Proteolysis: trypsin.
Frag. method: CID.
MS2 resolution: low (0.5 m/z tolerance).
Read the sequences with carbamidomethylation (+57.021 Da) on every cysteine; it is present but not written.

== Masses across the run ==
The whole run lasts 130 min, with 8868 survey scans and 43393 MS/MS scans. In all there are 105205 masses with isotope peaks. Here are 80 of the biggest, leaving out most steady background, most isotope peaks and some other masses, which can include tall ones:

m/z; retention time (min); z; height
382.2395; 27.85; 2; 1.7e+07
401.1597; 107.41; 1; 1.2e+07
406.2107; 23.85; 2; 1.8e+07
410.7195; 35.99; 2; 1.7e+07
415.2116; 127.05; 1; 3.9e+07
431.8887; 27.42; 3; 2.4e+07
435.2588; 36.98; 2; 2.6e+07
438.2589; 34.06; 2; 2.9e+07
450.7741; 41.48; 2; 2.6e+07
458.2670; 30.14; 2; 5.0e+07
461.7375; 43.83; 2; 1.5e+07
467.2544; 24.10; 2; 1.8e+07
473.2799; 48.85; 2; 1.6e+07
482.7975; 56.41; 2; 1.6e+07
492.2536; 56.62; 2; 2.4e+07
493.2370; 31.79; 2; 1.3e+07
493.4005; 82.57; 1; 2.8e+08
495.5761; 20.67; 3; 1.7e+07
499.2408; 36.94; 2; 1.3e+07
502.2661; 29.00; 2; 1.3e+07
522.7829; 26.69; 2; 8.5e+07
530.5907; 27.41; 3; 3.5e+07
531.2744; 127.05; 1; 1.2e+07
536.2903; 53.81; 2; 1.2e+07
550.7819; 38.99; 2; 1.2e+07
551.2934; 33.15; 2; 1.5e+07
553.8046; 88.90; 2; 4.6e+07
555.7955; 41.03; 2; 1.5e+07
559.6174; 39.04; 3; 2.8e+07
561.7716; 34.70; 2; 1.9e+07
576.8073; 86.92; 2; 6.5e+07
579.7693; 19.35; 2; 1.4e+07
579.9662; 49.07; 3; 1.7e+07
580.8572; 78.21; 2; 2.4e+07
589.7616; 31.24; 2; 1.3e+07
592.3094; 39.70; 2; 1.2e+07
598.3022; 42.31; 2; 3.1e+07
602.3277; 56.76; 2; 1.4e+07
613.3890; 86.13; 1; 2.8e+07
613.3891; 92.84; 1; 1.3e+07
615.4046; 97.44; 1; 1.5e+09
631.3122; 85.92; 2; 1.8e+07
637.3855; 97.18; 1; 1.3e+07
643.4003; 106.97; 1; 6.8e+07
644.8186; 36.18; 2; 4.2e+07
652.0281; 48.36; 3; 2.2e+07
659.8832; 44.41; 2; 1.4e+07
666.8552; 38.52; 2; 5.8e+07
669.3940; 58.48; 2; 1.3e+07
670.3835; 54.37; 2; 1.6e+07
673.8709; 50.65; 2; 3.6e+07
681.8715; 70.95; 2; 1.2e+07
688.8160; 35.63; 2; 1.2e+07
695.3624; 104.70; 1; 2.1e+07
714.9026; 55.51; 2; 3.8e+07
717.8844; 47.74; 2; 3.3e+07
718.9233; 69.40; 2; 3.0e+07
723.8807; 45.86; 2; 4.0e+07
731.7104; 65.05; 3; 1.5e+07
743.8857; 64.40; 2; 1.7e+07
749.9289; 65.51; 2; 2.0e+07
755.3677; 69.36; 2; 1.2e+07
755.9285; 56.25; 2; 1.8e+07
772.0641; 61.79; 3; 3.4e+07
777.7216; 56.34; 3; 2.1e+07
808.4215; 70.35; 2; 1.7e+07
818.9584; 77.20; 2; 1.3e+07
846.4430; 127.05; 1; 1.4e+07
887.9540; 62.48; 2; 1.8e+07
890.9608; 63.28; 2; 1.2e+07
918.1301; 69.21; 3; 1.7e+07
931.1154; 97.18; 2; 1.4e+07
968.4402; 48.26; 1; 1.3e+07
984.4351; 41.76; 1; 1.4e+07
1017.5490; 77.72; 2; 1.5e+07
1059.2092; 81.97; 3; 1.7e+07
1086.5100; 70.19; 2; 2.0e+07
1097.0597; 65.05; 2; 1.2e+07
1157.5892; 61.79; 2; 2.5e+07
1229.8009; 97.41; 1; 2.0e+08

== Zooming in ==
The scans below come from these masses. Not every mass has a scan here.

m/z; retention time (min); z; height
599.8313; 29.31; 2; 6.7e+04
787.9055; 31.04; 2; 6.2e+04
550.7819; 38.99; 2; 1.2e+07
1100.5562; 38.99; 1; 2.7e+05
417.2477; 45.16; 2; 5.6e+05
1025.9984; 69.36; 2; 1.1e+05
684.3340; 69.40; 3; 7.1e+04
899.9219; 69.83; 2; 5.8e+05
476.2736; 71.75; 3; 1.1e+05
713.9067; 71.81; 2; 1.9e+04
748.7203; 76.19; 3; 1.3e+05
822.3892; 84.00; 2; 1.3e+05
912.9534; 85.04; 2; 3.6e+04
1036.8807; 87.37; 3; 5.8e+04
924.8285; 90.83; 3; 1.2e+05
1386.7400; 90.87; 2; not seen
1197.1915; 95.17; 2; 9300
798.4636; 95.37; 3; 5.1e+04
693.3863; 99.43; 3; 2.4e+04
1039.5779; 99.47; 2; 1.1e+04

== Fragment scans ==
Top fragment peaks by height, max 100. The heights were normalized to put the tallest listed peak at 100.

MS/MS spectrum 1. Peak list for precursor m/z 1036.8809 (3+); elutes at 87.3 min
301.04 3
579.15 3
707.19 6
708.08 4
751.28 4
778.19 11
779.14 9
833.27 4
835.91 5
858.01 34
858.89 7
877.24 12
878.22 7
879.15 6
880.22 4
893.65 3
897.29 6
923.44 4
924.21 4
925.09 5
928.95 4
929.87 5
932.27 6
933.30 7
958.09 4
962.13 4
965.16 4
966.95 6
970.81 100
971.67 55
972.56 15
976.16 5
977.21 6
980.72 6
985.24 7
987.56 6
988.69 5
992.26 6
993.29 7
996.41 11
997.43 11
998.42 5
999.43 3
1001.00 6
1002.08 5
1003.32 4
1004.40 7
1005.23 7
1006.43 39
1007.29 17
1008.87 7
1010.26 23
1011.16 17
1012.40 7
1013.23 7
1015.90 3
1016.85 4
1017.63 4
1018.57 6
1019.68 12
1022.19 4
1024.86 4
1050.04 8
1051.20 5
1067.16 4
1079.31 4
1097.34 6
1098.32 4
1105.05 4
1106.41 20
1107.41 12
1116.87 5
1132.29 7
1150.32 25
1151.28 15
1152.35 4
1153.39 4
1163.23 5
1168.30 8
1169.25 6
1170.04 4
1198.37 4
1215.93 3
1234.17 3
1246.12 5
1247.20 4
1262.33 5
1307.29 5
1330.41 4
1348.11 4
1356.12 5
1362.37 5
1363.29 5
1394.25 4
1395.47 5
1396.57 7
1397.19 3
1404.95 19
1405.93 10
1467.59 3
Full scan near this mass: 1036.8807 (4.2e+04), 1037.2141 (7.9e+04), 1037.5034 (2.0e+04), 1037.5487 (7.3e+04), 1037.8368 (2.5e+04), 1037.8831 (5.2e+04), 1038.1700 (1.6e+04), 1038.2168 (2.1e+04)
Possible peptides: {"TALVSIQALLSAPEPDDPQDAVVAQQYLR": "very strong, 99%"}
Peak identities: 579.15 is y4, 707.19 is y5, 778.19 is y6, 858.01 is y15++, 877.24 is y7, 878.22 is y7 isotope, 897.29 is b9, 970.81 is y17++, 997.43 is y18-H2O++, 1006.43 is y18++, 1010.26 is b10, 1011.16 is b10 isotope, 1050.04 is y19++, 1106.41 is y20++, 1150.32 is b12-H2O, 1151.28 is b12-H2O isotope, 1168.30 is b12, 1169.25 is b12 isotope, 1198.37 is y22++

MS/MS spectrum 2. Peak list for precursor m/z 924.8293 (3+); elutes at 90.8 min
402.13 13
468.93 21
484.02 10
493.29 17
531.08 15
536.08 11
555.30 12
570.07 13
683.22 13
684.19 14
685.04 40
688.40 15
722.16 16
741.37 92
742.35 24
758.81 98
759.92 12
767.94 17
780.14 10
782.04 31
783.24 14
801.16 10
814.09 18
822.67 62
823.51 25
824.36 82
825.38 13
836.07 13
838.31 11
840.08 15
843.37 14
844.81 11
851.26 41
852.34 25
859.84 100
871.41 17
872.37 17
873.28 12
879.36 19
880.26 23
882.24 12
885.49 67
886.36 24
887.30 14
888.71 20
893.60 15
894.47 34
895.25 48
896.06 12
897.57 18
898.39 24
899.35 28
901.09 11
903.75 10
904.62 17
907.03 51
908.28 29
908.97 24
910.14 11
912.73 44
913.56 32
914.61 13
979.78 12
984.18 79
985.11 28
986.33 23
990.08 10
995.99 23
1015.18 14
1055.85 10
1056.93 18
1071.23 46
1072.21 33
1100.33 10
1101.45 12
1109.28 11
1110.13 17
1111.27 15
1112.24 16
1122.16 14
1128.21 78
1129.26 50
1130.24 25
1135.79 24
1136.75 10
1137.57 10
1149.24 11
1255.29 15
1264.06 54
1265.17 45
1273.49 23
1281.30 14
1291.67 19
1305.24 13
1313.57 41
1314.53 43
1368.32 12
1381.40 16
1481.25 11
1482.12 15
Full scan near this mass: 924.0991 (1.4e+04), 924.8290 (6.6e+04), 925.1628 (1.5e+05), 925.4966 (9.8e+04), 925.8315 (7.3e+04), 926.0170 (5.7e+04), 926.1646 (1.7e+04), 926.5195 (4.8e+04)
Possible peptides: {"ILSGIAQVGSAIEELYGSPQDIEGVVK": "very strong, 99%"}
Peak identities: 402.13 is y4, 484.02 is b5, 531.08 is y5, 683.22 is b7, 685.04 is b14++, 741.37 is b15++, 782.04 is b8, 783.24 is b8 isotope, 822.67 is b16++, 851.26 is b17++, 895.25 is b18++, 908.28 is b10-H2O, 984.18 is y9, 985.11 is y9 isotope, 995.99 is y19++, 1071.23 is y10, 1072.21 is y10 isotope, 1109.28 is y21++, 1128.21 is y11, 1129.26 is y11 isotope, 1264.06 is b25++, 1313.57 is b26++, 1368.32 is b14

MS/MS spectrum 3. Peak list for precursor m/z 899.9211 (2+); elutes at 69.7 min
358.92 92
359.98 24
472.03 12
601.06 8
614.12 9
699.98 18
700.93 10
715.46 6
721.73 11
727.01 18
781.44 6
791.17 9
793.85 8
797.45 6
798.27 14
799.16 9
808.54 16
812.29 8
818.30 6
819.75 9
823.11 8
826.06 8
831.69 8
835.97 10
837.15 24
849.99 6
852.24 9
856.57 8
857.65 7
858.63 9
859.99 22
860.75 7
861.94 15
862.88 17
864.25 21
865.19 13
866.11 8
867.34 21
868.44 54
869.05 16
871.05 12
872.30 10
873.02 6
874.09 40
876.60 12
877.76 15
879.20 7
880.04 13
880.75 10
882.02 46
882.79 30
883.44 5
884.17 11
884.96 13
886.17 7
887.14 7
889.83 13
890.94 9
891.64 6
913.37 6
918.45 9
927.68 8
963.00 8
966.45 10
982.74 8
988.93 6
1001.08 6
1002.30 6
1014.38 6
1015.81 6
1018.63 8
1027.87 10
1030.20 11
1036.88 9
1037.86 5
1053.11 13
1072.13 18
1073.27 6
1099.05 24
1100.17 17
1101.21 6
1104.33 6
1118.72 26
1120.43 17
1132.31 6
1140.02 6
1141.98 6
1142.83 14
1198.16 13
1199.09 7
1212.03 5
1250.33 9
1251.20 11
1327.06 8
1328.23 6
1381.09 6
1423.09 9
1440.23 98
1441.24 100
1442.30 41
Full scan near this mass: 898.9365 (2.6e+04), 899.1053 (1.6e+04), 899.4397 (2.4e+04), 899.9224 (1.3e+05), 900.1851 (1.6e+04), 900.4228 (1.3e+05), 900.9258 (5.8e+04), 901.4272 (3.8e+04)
Possible peptides: {"DLQQEIADGEVEIPEN": "very strong, 99%"}
Peak identities: 358.92 is y3, 359.98 is y3 isotope, 472.03 is y4, 601.06 is y5, 699.98 is y6, 700.93 is y6 isotope, 727.01 is b6, 869.05 is y8-NH3, 1001.08 is y9, 1072.13 is y10, 1073.27 is y10 isotope, 1099.05 is b10, 1100.17 is b10 isotope, 1198.16 is b11, 1199.09 is b11 isotope, 1440.23 is b13, 1441.24 is b13 isotope, 1442.30 is y13

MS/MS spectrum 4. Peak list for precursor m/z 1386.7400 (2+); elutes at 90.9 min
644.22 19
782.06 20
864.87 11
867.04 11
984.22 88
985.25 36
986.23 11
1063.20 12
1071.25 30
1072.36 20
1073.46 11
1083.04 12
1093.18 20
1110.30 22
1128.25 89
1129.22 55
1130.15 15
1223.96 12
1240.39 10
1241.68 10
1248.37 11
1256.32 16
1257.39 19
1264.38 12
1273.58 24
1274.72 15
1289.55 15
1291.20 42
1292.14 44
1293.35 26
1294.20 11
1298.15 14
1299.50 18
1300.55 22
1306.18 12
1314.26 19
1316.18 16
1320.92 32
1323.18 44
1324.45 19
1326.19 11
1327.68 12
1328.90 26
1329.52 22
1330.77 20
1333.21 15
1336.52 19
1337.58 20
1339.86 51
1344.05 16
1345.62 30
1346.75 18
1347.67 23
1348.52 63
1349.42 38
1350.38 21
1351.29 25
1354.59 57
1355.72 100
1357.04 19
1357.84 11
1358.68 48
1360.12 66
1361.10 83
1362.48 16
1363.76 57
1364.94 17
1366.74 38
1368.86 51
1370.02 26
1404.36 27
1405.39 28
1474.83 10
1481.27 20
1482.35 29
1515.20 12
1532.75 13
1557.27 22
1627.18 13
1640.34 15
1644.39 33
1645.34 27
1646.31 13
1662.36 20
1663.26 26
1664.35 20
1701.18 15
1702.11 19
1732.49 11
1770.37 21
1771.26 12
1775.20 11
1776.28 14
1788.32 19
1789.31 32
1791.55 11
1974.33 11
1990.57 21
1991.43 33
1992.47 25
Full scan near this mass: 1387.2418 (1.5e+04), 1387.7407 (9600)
Same neutral mass as scan 2, at another charge and at about the same time. Recurring here: that scan's b8, y9, y10 and y11.
Possible peptides: {"ILSGIAQVGSAIEELYGSPQDIEGVVK": "strong, 90%"}
Peak identities: 644.22 is y6, 782.06 is b8, 984.22 is y9, 985.25 is y9 isotope, 1071.25 is y10, 1072.36 is y10 isotope, 1110.30 is b12, 1128.25 is y11, 1129.22 is y11 isotope, 1273.58 is y25++, 1291.20 is y12, 1404.36 is y13, 1405.39 is y13 isotope, 1662.36 is y15, 1663.26 is y15 isotope, 1990.57 is y19

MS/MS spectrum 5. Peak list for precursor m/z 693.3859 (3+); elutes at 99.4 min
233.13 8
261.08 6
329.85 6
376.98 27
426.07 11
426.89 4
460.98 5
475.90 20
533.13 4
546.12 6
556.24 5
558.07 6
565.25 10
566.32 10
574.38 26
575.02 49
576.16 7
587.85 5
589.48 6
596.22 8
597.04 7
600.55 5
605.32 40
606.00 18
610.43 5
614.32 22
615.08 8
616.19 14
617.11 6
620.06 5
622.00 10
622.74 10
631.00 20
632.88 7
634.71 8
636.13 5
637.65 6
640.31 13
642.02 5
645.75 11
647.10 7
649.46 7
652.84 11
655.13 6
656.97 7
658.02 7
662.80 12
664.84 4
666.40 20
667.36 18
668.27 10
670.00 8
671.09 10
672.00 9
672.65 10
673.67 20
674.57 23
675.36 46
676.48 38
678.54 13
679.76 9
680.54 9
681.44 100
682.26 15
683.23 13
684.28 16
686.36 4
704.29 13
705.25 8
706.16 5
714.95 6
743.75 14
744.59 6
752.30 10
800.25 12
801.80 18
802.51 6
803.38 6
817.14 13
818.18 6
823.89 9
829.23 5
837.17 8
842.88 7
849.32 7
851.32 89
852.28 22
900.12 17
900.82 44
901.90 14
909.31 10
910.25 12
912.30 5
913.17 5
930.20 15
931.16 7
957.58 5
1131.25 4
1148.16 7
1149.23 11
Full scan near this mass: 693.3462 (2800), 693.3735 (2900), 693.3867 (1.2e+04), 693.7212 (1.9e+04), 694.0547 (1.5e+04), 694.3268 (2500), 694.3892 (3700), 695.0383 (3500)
Possible peptides: {"LFSLINELPTVFEVVTEK": "very strong, 99%"}
Peak identities: 261.08 is b2, 376.98 is y3, 426.07 is y7++, 460.98 is b4, 475.90 is y4, 558.07 is y5-NH3, 575.02 is y5, 576.16 is y5 isotope, 605.32 is b11-H2O++, 614.32 is b11++, 631.00 is y11++, 671.09 is b6-NH3, 704.29 is y6, 705.25 is y6 isotope, 752.30 is b13++, 800.25 is b7-NH3 or y14-H2O++, 801.80 is b14++, 817.14 is b7, 818.18 is b7 isotope, 851.32 is y7 or b15++, 909.31 is y16++, 912.30 is b8-H2O, 930.20 is b8, 931.16 is b8 isotope

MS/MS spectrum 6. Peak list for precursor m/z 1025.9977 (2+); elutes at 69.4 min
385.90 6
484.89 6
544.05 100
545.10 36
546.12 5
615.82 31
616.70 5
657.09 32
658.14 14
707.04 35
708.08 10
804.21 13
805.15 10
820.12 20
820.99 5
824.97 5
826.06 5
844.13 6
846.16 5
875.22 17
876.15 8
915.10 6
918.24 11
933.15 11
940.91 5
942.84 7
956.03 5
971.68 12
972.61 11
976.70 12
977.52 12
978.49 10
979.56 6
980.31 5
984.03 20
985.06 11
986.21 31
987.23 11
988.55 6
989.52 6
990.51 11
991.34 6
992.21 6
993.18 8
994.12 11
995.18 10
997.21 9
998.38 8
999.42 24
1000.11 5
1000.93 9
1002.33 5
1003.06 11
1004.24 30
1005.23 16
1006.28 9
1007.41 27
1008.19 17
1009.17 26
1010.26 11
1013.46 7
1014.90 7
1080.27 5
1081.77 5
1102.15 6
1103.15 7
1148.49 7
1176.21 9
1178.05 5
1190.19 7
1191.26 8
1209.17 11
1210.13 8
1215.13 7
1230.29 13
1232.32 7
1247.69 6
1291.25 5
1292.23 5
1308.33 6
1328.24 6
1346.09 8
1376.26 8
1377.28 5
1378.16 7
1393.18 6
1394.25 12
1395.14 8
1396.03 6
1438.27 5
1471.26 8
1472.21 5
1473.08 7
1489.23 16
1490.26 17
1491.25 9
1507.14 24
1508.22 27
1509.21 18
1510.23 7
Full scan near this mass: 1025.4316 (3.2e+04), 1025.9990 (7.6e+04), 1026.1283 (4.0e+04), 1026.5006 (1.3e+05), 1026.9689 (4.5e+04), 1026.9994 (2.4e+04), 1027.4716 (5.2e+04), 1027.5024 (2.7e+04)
Possible peptides: {"FAGGYYTTSVEAFIPNTGR": "very strong, 99%"}
Peak identities: 544.05 is y5, 545.10 is y5 isotope, 657.09 is y6, 658.14 is y6 isotope, 804.21 is y7, 875.22 is y8, 876.15 is y8 isotope, 1004.24 is y9, 1005.23 is y9 isotope, 1176.21 is b11

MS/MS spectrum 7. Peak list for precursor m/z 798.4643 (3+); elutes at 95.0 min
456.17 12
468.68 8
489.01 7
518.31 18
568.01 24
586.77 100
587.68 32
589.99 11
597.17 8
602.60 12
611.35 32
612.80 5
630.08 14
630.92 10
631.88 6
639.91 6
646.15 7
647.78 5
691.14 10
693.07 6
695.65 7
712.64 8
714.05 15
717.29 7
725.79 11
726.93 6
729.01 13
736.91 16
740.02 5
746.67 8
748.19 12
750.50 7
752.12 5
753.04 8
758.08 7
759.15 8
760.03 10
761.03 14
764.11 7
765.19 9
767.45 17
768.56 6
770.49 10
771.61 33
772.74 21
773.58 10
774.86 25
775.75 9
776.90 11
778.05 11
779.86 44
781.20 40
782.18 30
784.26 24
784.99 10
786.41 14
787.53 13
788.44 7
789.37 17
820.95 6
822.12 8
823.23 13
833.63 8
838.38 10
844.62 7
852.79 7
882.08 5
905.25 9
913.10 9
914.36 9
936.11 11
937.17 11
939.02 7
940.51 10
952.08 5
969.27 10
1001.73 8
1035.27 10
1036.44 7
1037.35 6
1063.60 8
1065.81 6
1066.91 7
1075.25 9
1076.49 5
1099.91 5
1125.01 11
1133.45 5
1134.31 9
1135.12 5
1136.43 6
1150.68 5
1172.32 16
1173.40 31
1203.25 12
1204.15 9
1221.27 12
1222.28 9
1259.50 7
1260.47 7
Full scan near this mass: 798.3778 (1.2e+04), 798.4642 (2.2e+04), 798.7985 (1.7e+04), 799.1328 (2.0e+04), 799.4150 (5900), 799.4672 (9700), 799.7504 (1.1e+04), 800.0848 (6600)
Possible peptides: {"VPPTDVVEVVVSPPYVFLPLVK": "strong, 90%"}
Peak identities: 456.17 is y4, 568.01 is b11++, 586.77 is y10++, 611.35 is b12++, 781.20 is b15-H2O++, 913.10 is b17++

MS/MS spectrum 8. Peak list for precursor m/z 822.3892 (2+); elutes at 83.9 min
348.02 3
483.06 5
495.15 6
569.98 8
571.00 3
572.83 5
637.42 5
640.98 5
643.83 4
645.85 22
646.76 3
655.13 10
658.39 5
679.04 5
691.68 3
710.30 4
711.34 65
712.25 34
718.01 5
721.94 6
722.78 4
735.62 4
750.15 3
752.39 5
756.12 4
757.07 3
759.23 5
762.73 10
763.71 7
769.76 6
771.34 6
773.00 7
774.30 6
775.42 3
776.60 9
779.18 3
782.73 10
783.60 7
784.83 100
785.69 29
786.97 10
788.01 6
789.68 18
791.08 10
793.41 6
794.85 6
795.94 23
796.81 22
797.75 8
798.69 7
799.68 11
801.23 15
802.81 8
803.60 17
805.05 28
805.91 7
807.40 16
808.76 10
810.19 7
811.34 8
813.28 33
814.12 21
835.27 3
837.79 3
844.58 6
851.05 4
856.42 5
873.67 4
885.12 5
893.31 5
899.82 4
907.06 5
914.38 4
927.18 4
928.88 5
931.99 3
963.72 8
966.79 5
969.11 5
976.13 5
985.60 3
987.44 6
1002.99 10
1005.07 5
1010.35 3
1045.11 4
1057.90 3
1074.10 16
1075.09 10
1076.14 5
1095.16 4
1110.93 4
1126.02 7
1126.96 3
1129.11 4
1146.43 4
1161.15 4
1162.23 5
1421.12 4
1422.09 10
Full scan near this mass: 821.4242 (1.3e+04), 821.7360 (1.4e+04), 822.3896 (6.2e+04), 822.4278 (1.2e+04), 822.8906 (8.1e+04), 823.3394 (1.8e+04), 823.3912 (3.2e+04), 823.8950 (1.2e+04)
Possible peptides: {"LFNGNEEQAASFLFG": "strong, 90%"}
Peak identities: 483.06 is y4, 569.98 is y5, 571.00 is y5 isotope, 813.28 is prec-H2O++, 1074.10 is b10, 1075.09 is b10 isotope

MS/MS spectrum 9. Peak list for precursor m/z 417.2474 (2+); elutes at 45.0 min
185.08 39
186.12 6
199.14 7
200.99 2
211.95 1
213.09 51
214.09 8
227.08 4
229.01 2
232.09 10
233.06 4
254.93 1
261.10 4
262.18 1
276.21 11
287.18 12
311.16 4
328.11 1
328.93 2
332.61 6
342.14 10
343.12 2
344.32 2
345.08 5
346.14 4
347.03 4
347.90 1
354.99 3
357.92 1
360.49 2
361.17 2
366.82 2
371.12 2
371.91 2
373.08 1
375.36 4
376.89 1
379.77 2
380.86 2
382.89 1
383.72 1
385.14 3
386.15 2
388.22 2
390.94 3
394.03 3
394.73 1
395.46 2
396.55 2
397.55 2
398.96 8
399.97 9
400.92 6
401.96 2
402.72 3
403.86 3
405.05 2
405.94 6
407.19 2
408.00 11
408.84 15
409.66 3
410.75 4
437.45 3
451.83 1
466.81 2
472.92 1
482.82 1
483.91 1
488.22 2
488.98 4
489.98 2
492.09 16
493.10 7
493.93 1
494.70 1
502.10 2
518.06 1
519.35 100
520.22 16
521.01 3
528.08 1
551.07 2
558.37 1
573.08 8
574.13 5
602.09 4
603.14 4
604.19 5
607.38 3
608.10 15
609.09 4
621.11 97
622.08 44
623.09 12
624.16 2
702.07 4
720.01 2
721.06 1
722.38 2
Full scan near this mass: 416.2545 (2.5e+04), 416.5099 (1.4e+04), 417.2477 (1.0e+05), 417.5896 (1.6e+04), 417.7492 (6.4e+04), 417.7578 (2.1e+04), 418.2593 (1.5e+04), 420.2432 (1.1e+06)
Possible peptides: {"LVEFLGR": "weak, 55%"}
Peak identities: 185.08 is a2, 213.09 is b2, 232.09 is y2, 342.14 is b3, 345.08 is y3, 408.00 is prec-H2O++, 492.09 is y4, 621.11 is y5, 622.08 is y5 isotope

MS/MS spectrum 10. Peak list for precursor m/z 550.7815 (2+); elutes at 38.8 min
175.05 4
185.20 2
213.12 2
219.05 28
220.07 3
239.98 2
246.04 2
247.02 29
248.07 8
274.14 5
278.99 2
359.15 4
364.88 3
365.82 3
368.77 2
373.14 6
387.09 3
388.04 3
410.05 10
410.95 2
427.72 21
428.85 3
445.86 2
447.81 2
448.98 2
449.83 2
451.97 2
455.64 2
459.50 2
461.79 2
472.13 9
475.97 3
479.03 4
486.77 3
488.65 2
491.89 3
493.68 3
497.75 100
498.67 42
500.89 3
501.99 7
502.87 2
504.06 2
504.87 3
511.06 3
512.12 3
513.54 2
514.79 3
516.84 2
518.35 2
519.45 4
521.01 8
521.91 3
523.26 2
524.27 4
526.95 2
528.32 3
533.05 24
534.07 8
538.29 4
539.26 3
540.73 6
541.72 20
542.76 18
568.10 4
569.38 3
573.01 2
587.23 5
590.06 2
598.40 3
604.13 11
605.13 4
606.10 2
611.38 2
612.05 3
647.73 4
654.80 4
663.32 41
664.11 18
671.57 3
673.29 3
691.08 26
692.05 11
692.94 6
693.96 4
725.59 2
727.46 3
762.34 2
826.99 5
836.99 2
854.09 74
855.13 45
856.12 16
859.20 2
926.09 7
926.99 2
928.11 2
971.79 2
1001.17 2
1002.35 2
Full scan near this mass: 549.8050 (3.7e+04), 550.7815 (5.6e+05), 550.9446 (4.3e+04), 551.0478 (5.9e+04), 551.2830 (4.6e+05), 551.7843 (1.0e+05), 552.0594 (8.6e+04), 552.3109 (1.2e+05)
Possible peptides: {"VFYSACVVR": "very strong, 99%"}
Peak identities: 175.05 is y1, 219.05 is a2, 247.02 is b2, 274.14 is y2, 373.14 is y3, 410.05 is b3, 410.95 is b3 isotope, 427.72 is y7++, 479.03 is b4-H2O, 533.05 is y4, 534.07 is y4 isotope, 541.72 is prec-H2O++, 568.10 is b5, 604.13 is y5, 605.13 is y5 isotope, 691.08 is y6, 692.05 is y6 isotope, 854.09 is y7, 855.13 is y7 isotope

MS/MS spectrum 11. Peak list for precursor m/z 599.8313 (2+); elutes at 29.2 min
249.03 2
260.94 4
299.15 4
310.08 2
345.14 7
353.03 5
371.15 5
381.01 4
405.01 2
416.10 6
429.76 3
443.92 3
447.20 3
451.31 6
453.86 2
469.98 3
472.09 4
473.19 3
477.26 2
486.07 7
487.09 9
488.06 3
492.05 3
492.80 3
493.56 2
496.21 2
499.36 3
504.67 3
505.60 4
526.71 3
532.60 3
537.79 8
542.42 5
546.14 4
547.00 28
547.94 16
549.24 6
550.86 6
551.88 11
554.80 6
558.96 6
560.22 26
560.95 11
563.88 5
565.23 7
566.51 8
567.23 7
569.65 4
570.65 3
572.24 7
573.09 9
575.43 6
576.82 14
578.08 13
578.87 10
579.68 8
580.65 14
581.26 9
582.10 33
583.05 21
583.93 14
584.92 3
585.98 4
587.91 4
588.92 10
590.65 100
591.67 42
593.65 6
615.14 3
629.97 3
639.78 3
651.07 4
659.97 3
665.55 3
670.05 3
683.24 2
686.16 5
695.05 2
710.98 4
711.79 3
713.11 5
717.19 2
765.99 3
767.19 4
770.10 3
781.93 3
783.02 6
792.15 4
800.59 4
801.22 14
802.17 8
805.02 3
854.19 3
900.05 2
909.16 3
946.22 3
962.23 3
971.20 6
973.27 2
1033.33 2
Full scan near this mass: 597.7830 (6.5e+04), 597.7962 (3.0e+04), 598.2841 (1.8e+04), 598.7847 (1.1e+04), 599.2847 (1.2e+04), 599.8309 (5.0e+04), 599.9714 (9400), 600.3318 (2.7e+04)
Possible peptides: {"QVAVDAQAAAVR": "very strong, 99%"}
Peak identities: 299.15 is b3, 345.14 is y3, 381.01 is b4-NH3, 416.10 is y4, 487.09 is y5, 488.06 is y5 isotope, 590.65 is prec-H2O++, 615.14 is y6, 686.16 is y7, 801.22 is y8, 802.17 is y8 isotope, 854.19 is b9

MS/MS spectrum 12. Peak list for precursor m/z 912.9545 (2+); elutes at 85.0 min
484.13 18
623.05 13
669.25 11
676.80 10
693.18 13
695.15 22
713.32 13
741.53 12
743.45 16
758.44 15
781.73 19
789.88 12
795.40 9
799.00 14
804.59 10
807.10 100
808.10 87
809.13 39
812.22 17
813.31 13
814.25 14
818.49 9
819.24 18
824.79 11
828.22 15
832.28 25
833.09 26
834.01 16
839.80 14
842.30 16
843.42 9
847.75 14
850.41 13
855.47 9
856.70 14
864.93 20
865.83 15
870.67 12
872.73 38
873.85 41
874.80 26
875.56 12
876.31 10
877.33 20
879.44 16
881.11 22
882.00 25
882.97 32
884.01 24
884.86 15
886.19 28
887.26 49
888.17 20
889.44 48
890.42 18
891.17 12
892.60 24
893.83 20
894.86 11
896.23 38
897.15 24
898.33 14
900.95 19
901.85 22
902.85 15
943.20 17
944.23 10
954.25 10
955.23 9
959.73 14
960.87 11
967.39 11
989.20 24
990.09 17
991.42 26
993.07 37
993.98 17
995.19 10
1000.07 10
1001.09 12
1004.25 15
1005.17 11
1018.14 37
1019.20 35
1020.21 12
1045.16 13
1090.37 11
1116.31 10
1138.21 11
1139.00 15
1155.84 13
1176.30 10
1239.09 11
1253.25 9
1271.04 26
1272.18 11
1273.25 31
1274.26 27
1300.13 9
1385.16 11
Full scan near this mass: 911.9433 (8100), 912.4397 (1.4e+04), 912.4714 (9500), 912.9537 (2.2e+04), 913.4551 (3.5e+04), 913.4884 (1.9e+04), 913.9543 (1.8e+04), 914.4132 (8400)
Possible peptides: {"EVVLLDYWPSPFGM(ox)R": "strong, 90%"}
Peak identities: 623.05 is y5, 669.25 is b6, 807.10 is y7, 814.25 is b7-H2O, 832.28 is b7, 993.07 is y8, 993.98 is y8 isotope, 1018.14 is b8

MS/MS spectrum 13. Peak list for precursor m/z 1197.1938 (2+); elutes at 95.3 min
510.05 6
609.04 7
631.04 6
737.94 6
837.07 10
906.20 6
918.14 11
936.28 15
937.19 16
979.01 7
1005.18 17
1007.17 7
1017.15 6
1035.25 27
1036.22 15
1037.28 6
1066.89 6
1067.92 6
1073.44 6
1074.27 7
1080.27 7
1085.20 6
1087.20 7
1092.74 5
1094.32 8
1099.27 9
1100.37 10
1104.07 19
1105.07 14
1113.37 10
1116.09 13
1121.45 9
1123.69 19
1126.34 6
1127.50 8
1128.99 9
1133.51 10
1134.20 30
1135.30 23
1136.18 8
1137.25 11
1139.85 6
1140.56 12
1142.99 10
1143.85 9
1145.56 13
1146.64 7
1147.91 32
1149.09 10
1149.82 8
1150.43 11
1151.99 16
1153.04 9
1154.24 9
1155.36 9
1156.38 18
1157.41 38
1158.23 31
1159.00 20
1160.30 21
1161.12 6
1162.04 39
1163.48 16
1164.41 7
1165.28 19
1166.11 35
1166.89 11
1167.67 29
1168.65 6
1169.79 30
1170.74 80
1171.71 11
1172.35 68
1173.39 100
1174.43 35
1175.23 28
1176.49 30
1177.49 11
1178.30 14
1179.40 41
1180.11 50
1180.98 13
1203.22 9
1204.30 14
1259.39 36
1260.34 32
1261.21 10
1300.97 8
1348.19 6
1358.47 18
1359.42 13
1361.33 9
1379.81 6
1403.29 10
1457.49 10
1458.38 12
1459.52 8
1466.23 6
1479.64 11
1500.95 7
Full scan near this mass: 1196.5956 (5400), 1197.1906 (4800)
Possible peptides: {"VPPTDVVEVVVSPPYVFLPLVK": "strong, 90%"}
Peak identities: 510.05 is b5, 609.04 is b6, 837.07 is b8, 918.14 is b9-H2O, 936.28 is b9, 1007.17 is a10, 1017.15 is b10-H2O, 1035.25 is b10, 1036.22 is b10 isotope, 1134.20 is b11, 1135.30 is b11 isotope, 1147.91 is y21++, 1155.36 is y10-NH3, 1172.35 is y10, 1259.39 is y11, 1260.34 is y11 isotope, 1358.47 is y12, 1359.42 is y12 isotope, 1457.49 is y13

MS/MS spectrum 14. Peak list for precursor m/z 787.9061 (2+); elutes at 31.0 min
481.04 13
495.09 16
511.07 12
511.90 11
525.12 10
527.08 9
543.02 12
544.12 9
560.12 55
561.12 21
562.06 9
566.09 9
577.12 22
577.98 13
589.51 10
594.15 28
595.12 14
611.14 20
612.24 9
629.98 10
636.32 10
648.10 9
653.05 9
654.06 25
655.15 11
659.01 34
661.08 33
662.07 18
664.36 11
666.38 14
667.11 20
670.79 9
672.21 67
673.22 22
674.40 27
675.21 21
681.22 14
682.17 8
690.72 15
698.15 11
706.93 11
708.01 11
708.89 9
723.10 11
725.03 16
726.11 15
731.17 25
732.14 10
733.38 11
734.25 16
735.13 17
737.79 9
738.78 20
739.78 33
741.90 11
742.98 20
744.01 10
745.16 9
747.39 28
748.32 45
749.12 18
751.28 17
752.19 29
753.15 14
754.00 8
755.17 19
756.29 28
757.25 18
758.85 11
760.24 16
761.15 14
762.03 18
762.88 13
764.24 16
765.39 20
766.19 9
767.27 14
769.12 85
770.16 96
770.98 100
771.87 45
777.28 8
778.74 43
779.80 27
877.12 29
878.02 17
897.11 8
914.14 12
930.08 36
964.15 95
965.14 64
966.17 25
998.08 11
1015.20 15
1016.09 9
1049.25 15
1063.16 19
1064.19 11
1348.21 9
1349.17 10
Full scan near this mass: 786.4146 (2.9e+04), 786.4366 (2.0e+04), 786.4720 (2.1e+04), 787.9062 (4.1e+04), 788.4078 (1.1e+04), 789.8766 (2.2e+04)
Possible peptides: {"ILGNNVSSETPTSAGK": "very strong, 99%"}
Peak identities: 495.09 is b5-NH3, 560.12 is y6, 561.12 is y6 isotope, 594.15 is b6-NH3, 595.12 is b6-NH3 isotope, 611.14 is b6, 612.24 is b6 isotope, 661.08 is y7, 662.07 is y7 isotope, 681.22 is b7-NH3, 698.15 is b7, 767.27 is b8-H2O, 778.74 is prec-H2O++, 877.12 is y9, 878.02 is y9 isotope, 914.14 is b9, 964.15 is y10, 965.14 is y10 isotope, 1015.20 is b10, 1016.09 is b10 isotope, 1063.16 is y11, 1064.19 is y11 isotope, 1348.21 is y14

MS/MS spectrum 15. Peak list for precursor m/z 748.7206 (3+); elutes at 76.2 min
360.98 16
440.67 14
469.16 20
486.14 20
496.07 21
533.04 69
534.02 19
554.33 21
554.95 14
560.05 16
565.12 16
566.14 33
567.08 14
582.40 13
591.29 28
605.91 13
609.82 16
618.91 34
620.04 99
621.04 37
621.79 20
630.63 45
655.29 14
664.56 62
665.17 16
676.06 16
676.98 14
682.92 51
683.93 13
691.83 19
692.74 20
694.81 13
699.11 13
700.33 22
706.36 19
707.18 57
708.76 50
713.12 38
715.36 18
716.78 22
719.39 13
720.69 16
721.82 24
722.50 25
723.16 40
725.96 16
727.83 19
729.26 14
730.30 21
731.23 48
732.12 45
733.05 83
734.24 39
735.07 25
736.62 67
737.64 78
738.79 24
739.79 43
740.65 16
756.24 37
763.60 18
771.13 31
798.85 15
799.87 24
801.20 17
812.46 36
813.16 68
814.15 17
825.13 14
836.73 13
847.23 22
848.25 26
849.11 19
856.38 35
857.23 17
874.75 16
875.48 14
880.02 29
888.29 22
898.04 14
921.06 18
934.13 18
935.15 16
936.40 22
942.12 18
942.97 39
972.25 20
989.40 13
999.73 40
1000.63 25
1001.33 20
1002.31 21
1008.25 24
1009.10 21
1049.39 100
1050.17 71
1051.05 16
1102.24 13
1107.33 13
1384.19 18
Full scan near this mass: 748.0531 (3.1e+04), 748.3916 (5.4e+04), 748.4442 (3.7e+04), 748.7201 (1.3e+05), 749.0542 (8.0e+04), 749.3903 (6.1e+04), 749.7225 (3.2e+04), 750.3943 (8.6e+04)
Possible peptides: {"KIPYETYLVEQFLSN(deam)GDVK": "weak, 55%"}
Peak identities: 360.98 is y3, 440.67 is y8++, 533.04 is y5, 534.02 is y5 isotope, 554.33 is b9++, 618.91 is b10++ or y11++, 620.04 is y6, 621.04 is y6 isotope, 682.92 is b11++, 733.05 is y7, 734.24 is y7 isotope, 756.24 is b12++, 813.16 is b13++, 856.38 is b14++, 999.73 is b17++, 1008.25 is y9 or b8, 1049.39 is b18++, 1107.33 is b9

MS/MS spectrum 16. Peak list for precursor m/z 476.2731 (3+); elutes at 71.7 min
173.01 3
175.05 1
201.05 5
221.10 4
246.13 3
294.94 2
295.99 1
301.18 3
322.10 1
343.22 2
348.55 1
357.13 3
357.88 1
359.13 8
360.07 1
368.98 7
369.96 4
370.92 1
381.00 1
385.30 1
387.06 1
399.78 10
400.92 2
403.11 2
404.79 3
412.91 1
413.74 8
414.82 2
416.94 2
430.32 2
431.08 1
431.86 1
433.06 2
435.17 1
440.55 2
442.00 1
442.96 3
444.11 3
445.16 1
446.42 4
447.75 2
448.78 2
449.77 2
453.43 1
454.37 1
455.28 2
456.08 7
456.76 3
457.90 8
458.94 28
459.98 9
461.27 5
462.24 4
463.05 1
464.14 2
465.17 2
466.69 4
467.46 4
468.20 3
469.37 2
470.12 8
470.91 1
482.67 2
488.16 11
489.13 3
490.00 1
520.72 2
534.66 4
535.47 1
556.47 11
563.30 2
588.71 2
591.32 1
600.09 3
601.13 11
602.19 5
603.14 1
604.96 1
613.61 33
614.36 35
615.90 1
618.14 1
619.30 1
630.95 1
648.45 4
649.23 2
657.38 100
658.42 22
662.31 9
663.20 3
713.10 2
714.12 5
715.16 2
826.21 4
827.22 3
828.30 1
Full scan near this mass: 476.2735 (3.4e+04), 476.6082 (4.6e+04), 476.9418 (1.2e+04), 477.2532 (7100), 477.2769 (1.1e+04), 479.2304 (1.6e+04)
Possible peptides: {"ISDFHLLLELAR": "very strong, 99%"}
Peak identities: 173.01 is a2, 201.05 is b2, 246.13 is y2, 357.13 is b6++, 359.13 is y3, 360.07 is y3 isotope, 413.74 is b7++, 482.67 is y8++, 488.16 is y4, 489.13 is y4 isotope, 534.66 is b9++, 556.47 is y9++, 600.09 is b5, 601.13 is y5, 602.19 is y5 isotope, 613.61 is y10++, 657.38 is y11++

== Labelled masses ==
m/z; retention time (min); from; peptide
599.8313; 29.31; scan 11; QVAVDAQAAAVR
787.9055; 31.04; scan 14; ILGNNVSSETPTSAGK
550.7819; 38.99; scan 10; VFYSACVVR
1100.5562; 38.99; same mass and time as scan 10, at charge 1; VFYSACVVR
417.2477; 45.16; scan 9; LVEFLGR (uncertain)
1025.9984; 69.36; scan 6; FAGGYYTTSVEAFIPNTGR
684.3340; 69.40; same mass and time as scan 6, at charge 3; FAGGYYTTSVEAFIPNTGR
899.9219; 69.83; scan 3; DLQQEIADGEVEIPEN
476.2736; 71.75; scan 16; ISDFHLLLELAR
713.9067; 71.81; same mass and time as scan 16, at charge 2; ISDFHLLLELAR
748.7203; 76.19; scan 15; KIPYETYLVEQFLSN(deam)GDVK (uncertain)
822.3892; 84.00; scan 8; LFNGNEEQAASFLFG
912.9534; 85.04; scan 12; EVVLLDYWPSPFGM(ox)R
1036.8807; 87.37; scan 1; TALVSIQALLSAPEPDDPQDAVVAQQYLR
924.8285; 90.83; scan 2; ILSGIAQVGSAIEELYGSPQDIEGVVK
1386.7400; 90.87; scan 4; ILSGIAQVGSAIEELYGSPQDIEGVVK
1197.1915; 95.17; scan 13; VPPTDVVEVVVSPPYVFLPLVK
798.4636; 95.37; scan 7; VPPTDVVEVVVSPPYVFLPLVK
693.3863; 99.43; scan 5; LFSLINELPTVFEVVTEK
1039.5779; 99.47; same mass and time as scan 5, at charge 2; LFSLINELPTVFEVVTEK